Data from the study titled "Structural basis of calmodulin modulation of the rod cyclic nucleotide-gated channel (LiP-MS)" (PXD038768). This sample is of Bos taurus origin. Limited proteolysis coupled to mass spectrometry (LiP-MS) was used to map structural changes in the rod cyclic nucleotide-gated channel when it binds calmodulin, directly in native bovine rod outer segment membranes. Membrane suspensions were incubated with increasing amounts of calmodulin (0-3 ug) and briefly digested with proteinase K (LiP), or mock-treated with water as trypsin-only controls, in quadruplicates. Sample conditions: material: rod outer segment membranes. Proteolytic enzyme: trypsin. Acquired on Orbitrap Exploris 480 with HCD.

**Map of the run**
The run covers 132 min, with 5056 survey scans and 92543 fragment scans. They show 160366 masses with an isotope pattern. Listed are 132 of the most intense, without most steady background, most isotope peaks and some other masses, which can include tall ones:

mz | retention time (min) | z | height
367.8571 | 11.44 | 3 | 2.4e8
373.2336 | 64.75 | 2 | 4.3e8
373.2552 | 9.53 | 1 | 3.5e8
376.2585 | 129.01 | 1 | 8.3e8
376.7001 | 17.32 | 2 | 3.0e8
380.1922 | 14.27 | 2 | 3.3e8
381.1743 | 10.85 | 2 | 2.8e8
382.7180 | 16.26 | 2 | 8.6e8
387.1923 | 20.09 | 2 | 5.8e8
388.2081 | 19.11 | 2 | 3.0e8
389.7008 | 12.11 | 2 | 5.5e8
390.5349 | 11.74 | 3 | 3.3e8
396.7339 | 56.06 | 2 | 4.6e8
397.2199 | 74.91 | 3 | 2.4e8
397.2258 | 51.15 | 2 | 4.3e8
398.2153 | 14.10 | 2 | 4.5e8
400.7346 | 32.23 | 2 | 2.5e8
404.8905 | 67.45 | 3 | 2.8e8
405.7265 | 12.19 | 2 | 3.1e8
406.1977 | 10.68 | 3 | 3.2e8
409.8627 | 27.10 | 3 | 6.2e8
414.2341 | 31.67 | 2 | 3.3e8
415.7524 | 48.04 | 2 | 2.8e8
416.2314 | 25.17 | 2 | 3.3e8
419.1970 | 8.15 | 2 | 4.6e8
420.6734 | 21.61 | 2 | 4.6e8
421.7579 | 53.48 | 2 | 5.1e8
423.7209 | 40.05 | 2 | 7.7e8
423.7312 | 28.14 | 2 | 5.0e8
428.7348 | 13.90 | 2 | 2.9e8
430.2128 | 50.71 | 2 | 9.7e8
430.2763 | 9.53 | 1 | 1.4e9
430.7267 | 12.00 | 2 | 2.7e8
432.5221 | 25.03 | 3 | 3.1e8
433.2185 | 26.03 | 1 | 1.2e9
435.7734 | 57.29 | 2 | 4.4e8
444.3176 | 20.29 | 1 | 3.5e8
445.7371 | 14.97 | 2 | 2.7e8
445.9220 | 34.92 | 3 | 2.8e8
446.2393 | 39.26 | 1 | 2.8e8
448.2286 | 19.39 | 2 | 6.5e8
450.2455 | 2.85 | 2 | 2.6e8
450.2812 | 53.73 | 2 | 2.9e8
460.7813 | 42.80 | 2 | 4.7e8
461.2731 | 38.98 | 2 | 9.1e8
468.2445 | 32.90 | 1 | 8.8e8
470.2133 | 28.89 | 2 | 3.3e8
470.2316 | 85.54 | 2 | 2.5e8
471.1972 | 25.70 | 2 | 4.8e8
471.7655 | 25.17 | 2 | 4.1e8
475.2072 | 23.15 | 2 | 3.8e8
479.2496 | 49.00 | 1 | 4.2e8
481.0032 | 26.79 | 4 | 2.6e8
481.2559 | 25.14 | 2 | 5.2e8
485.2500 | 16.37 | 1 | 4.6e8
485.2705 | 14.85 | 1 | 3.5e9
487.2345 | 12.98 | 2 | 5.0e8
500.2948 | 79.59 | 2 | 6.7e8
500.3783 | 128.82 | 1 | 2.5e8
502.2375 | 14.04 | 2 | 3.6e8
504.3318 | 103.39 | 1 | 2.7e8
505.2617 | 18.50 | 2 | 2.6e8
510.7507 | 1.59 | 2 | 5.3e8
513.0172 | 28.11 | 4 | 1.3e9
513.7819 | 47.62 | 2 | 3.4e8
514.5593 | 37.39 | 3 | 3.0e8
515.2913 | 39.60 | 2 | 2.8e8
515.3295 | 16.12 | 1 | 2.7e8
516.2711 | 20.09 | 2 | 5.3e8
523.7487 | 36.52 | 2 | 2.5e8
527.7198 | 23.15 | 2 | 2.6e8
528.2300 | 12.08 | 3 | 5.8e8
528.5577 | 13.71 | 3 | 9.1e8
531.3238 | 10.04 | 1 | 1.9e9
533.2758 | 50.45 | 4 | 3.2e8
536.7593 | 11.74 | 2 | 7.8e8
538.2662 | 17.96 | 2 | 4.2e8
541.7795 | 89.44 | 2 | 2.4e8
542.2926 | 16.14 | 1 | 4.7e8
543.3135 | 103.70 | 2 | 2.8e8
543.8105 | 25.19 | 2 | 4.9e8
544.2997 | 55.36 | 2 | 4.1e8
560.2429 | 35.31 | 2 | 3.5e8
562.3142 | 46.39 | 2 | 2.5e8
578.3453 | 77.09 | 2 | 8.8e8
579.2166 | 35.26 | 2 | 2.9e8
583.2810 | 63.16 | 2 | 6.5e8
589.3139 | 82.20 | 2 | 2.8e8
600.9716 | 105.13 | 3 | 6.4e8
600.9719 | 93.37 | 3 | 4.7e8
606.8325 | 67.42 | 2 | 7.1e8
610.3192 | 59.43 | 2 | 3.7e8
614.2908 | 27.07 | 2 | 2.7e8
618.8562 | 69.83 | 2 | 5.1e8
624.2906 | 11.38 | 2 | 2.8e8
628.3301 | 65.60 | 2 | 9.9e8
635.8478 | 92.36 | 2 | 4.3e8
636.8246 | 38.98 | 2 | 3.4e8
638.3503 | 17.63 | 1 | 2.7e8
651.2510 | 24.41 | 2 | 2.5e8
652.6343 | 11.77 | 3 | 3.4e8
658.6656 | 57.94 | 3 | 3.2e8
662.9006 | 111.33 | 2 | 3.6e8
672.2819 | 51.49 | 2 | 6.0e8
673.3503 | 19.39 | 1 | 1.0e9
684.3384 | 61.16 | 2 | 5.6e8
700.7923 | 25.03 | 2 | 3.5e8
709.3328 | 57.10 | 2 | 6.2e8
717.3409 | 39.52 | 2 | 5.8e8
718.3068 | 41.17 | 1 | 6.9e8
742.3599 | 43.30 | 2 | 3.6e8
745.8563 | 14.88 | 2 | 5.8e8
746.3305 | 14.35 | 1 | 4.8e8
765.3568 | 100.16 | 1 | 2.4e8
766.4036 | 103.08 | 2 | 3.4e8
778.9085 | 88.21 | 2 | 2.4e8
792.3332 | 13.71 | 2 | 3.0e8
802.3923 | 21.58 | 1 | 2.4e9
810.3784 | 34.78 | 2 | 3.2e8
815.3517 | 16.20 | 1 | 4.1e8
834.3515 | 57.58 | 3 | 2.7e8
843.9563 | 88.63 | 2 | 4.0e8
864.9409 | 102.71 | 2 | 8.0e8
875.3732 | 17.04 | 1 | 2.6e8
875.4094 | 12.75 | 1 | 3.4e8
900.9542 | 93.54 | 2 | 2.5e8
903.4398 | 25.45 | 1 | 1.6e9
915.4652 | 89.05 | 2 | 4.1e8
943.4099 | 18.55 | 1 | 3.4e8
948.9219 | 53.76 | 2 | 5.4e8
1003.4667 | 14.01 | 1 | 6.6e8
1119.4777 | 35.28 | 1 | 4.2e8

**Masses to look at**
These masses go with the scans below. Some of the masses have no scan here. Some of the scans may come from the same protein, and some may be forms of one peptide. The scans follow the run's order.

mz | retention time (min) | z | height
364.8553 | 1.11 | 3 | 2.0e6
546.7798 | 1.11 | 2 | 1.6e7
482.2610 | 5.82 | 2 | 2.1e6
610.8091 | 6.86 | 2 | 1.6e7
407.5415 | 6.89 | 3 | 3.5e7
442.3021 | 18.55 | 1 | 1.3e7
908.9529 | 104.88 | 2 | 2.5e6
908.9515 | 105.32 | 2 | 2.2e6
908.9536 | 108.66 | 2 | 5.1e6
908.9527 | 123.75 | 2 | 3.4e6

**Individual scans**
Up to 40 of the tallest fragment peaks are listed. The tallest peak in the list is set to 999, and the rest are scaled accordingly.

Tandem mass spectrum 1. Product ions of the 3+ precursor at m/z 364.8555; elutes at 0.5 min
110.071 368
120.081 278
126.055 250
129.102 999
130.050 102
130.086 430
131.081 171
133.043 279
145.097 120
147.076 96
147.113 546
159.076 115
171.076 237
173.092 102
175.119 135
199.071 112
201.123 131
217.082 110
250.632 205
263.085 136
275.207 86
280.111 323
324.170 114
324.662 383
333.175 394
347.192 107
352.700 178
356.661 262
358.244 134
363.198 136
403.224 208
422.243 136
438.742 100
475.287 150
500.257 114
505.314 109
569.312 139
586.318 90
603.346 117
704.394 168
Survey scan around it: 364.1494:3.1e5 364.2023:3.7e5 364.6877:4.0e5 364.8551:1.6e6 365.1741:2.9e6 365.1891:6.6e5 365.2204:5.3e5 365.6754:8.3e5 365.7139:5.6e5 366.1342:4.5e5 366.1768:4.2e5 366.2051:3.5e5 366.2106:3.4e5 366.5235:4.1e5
Best match: ESATTQKAEK - confident
Fragment matches:
129.10	y1-H2O
130.09	y1-NH3
147.11	y1
199.07	b2-H2O
217.08	b2
347.19	y3
352.70	y6²⁺
403.22	y7²⁺
438.74	y8²⁺
475.29	y4
586.32	y5-NH3
603.35	y5
704.39	y6

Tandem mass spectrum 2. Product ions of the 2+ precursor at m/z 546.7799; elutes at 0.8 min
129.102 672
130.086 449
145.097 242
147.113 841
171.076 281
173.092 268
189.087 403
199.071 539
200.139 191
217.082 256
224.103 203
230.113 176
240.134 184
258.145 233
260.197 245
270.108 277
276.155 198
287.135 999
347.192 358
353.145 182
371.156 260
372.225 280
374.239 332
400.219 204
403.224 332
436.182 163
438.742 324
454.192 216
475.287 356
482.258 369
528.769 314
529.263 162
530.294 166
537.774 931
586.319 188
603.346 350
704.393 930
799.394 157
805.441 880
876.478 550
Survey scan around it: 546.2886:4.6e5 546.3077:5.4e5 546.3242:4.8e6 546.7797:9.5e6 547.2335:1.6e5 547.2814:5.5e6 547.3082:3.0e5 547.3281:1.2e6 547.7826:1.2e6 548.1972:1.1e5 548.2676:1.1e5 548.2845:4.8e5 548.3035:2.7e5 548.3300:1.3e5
The same neutral mass as scan 1, at another charge and at about the same time. Recurring here: scan 1's b2, y1, y3, y4, y5, y6, y7²⁺ and y8²⁺.
Best match: ESATTQKAEK - confident
Fragment matches:
129.10	y1-H2O
130.09	y1-NH3
145.10	internal-AT-CO
147.11	y1
173.09	internal-AT
189.09	a2
199.07	b2-H2O
200.14	internal-KA
217.08	b2
230.11	internal-TQ
258.15	y2-H2O
270.11	b3-H2O
276.16	y2
347.19	y3
371.16	b4-H2O
403.22	y7²⁺
438.74	y8²⁺
475.29	y4
482.26	y9²⁺
537.77	precursor-H2O²⁺
586.32	y5-NH3
603.35	y5
704.39	y6
799.39	b8-H2O
805.44	y7
876.48	y8

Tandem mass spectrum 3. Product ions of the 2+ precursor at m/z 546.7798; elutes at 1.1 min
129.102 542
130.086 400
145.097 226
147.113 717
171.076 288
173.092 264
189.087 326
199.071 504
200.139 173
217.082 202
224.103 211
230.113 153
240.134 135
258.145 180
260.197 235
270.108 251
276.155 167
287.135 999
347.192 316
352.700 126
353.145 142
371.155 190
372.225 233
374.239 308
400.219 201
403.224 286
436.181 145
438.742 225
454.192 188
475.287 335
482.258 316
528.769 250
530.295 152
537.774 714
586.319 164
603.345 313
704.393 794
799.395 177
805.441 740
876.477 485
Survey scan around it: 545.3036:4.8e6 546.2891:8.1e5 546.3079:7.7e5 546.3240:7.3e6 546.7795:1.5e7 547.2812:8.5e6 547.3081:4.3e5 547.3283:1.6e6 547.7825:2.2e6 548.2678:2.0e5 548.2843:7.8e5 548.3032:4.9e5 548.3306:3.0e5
The same precursor as scan 2 and at about the same time. The peaks in common include that scan's y4, y5, y6, y7, y7²⁺, y8, y8²⁺ and y9²⁺.
Best match: ESATTQKAEK - confident
Fragment matches:
129.10	y1-H2O
130.09	y1-NH3
145.10	internal-AT-CO
147.11	y1
173.09	internal-AT
189.09	a2
199.07	b2-H2O
200.14	internal-KA
217.08	b2
230.11	internal-TQ
258.15	y2-H2O
270.11	b3-H2O
276.16	y2
347.19	y3
352.70	y6²⁺
371.16	b4-H2O
403.22	y7²⁺
438.74	y8²⁺
475.29	y4
482.26	y9²⁺
537.77	precursor-H2O²⁺
586.32	y5-NH3
603.35	y5
704.39	y6
799.40	b8-H2O
805.44	y7
876.48	y8

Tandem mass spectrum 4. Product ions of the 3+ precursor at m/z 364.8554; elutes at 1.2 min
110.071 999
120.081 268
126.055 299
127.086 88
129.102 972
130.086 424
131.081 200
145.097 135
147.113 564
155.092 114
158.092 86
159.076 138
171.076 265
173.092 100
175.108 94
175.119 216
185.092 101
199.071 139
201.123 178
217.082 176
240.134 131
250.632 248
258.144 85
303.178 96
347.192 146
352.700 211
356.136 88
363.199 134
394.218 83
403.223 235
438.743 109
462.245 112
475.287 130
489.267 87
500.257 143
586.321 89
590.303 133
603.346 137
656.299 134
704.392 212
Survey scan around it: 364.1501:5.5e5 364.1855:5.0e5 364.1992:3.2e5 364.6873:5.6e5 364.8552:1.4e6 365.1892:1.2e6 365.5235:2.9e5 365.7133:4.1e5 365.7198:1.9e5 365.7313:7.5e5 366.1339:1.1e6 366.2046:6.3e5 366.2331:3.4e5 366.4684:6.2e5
Same precursor as scan 1. Recurring here: scan 1's y1, y3, y4, y5, y6, y6²⁺, y7²⁺ and y8²⁺.
Best match: ESATTQKAEK - confident
Fragment matches:
129.10	y1-H2O
130.09	y1-NH3
147.11	y1
199.07	b2-H2O
217.08	b2
258.14	y2-H2O
347.19	y3
352.70	y6²⁺
394.22	y7-H2O²⁺
403.22	y7²⁺
438.74	y8²⁺
475.29	y4
586.32	y5-NH3
603.35	y5
704.39	y6

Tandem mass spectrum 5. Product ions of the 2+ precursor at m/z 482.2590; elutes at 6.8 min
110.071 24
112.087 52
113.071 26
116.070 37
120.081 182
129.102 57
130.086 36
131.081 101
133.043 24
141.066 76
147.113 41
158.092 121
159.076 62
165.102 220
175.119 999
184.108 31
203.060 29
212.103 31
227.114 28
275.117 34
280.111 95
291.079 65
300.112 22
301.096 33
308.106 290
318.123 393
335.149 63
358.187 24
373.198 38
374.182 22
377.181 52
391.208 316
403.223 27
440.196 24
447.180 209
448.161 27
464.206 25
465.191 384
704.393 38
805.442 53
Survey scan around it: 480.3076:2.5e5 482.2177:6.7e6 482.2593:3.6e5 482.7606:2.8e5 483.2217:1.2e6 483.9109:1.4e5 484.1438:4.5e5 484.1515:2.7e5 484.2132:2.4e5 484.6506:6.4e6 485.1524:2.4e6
Relative to scan 4, this peptide measures about 129.04 Da lighter. The peaks in common include scan 4's y1, y6 and y7²⁺.
Best match: SATTQKAEK - tentative
Fragment matches:
129.10	y1-H2O
130.09	y1-NH3
131.08	a2
141.07	b2-H2O
147.11	y1
159.08	b2
403.22	y7²⁺
704.39	y6
805.44	y7

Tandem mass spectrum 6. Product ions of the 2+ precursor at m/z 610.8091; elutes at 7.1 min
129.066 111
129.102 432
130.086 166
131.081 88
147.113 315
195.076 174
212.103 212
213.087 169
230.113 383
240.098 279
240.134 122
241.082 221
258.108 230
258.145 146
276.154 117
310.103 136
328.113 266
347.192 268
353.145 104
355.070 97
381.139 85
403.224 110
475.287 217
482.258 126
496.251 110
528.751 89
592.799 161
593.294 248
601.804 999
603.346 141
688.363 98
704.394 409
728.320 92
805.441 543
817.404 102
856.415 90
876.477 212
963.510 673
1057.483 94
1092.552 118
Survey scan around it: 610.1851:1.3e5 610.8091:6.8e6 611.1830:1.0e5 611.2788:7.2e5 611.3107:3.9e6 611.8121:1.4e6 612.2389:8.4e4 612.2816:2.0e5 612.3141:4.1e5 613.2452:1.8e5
Compared with scan 2, this peptide measures about 128.06 Da heavier. Recurring here: scan 2's y3, y4, y5, y6, y7, y7²⁺, y8 and y9²⁺.
Best match: QESATTQKAEK - confident
Fragment matches:
129.10	y1-H2O
130.09	y1-NH3
147.11	y1
230.11	a2
240.10	b2-H2O
241.08	b2-NH3
258.11	b2
258.15	y2-H2O
276.15	y2
328.11	b3-NH3
347.19	y3
403.22	y7²⁺
475.29	y4
482.26	y9²⁺
528.75	b10-H2O²⁺
601.80	precursor-H2O²⁺
603.35	y5
704.39	y6
728.32	b7-H2O
805.44	y7
856.42	b8-H2O
876.48	y8
963.51	y9
1057.48	b10-NH3
1092.55	y10

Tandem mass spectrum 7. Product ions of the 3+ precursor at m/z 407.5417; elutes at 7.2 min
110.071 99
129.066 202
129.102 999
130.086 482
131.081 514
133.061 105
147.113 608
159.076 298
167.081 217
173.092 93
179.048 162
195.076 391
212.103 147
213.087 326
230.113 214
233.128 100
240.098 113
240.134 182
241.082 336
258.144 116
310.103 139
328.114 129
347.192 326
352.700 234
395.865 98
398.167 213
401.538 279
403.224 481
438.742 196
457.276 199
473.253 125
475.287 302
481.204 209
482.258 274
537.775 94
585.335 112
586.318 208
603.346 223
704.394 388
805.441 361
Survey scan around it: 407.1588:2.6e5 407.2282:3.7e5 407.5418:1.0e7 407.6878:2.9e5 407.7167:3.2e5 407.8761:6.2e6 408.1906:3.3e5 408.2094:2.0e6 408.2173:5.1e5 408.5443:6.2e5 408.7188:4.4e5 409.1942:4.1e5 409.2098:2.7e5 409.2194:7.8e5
The same neutral mass as scan 6, at another charge and at about the same time. Shared peaks include that scan's y1, y3, y4, y5, y6, y7, y7²⁺ and y9²⁺.
Best match: QESATTQKAEK - confident
Fragment matches:
129.10	y1-H2O
130.09	y1-NH3
131.08	internal-SA-CO
147.11	y1
159.08	internal-SA
173.09	internal-AT
230.11	a2
240.10	b2-H2O
241.08	b2-NH3
258.14	y2-H2O
328.11	b3-NH3
347.19	y3
352.70	y6²⁺
398.17	b4-H2O
401.54	precursor-H2O³⁺
403.22	y7²⁺
438.74	y8²⁺
457.28	y4-H2O
473.25	y9-H2O²⁺
475.29	y4
482.26	y9²⁺
537.78	y10-H2O²⁺
585.34	y5-H2O
586.32	y5-NH3
603.35	y5
704.39	y6
805.44	y7

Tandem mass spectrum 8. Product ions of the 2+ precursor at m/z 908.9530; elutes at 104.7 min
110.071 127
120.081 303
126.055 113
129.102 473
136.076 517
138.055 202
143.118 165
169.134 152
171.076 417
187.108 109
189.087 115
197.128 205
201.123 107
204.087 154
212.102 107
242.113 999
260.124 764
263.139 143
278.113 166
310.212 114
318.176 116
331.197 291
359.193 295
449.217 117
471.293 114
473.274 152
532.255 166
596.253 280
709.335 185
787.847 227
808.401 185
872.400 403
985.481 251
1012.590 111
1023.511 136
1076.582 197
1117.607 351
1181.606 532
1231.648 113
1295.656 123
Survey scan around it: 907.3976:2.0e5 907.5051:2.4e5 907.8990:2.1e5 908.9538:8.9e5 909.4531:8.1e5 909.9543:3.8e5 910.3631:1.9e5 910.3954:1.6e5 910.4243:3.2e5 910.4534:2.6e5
Best match: TSAVYNPVIYIM(ox)M(cam)NK - tentative; TSAVYNPVIYIM(ox)MNK(cam) - doubtful
Fragment matches (top candidate):
129.10	y1-H2O
136.08	imm(Y)
169.13	internal-PV-CO
171.08	b2-H2O
189.09	b2
197.13	internal-PV
212.10	internal-NP
242.11	b3-H2O
260.12	b3
263.14	internal-VY
278.11	internal-YN
310.21	internal-PVI
331.20	a4
359.19	b4
449.22	y3
473.27	internal-PVIY
532.26	y4-CH4SO
596.25	y4
709.34	y5
808.40	y6-CH4SO
872.40	y6
985.48	y7
1117.61	y9-CH4SO
1181.61	y9
1231.65	y10-CH4SO
1295.66	y10

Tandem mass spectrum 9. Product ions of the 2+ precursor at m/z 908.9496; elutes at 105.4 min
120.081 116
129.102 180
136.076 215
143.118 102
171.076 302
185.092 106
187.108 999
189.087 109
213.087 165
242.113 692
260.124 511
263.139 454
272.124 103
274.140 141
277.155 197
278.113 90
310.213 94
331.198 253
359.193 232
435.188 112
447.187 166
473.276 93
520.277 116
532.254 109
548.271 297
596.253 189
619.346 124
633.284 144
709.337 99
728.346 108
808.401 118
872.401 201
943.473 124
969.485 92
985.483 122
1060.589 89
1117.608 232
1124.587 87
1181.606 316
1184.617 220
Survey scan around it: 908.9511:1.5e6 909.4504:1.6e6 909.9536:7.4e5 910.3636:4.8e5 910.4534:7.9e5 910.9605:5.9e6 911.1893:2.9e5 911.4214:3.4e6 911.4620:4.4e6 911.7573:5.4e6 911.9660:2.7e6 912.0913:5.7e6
Best match: TSAVYNPVIYIM(ox)M(cam)NK - leaning
Fragment matches:
129.10	y1-H2O
136.08	imm(Y)
171.08	b2-H2O
189.09	b2
242.11	b3-H2O
260.12	b3
310.21	internal-PVI
331.20	a4
359.19	b4
473.28	internal-PVIY
532.25	y4-CH4SO
596.25	y4
709.34	y5
808.40	y6-CH4SO
872.40	y6
985.48	y7
1117.61	y9-CH4SO
1181.61	y9

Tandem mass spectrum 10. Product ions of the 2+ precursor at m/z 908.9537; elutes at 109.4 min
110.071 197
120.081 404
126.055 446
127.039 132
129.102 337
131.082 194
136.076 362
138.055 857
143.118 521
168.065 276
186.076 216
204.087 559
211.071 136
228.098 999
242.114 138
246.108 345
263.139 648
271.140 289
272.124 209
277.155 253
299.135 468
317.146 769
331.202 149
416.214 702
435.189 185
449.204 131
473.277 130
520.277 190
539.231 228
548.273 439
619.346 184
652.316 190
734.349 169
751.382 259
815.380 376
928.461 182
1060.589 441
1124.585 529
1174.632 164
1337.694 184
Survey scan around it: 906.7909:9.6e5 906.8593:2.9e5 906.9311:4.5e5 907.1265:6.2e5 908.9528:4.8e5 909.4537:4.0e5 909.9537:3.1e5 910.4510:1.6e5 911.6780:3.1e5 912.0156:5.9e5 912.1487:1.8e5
Best match: (cam)-TSAVYNPVIYIMM(ox)NK - tentative; (cam)-TSAVYNPVIYIM(ox)MNK - doubtful
Fragment matches (top candidate):
129.10	y1-H2O
131.08	a1
136.08	imm(Y)
228.10	b2-H2O
246.11	b2
299.14	b3-H2O
317.15	b3
416.21	b4
473.28	internal-PVIY
539.23	y4
652.32	y5
751.38	y6-CH4SO
815.38	y6
928.46	y7
1060.59	y9-CH4SO
1124.59	y9
1174.63	y10-CH4SO
1337.69	y11-CH4SO

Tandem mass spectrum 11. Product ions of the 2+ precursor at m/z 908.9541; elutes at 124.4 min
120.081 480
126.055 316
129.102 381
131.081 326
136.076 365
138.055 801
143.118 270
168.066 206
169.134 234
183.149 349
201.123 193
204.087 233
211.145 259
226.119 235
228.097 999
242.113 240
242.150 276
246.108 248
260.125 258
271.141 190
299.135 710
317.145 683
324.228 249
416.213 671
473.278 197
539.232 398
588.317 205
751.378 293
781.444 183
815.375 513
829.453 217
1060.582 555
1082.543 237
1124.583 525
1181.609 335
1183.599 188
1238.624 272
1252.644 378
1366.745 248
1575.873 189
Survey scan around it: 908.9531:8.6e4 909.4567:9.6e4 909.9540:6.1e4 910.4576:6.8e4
Best match: (cam)-TSAVYNPVIYIMM(ox)NK - tentative; (cam)-TSAVYNPVIYIM(ox)MNK - doubtful
Fragment matches (top candidate):
129.10	y1-H2O
131.08	a1
136.08	imm(Y)
228.10	b2-H2O
246.11	b2
299.14	b3-H2O
317.15	b3
416.21	b4
473.28	internal-PVIY
539.23	y4
588.32	y5-CH4SO
751.38	y6-CH4SO
815.38	y6
1060.58	y9-CH4SO
1124.58	y9
1238.62	y10

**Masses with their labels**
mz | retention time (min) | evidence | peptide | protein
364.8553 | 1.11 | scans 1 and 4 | ESATTQKAEK | RHO
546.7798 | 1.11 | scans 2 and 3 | ESATTQKAEK | RHO
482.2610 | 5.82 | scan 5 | SATTQKAEK (uncertain) | RHO, if the peptide is right
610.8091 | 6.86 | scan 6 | QESATTQKAEK | RHO
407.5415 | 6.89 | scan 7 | QESATTQKAEK | RHO
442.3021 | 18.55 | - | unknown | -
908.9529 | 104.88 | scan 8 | TSAVYNPVIYIM(ox)M(cam)NK (only a guess) | RHO, if the peptide is right
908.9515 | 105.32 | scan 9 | TSAVYNPVIYIM(ox)M(cam)NK (uncertain) | RHO, if the peptide is right
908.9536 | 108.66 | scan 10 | (cam)-TSAVYNPVIYIMM(ox)NK (only a guess) | RHO, if the peptide is right
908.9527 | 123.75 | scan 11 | (cam)-TSAVYNPVIYIMM(ox)NK (only a guess) | RHO, if the peptide is right

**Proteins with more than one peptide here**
- Scans 1, 2, 3, 4, 6 and 7: 2 peptides of Rhodopsin (RHO, P02699). These scans cover residues 238-248 of its 348 residues. Scans 5, 8, 9, 10 and 11 may belong here too.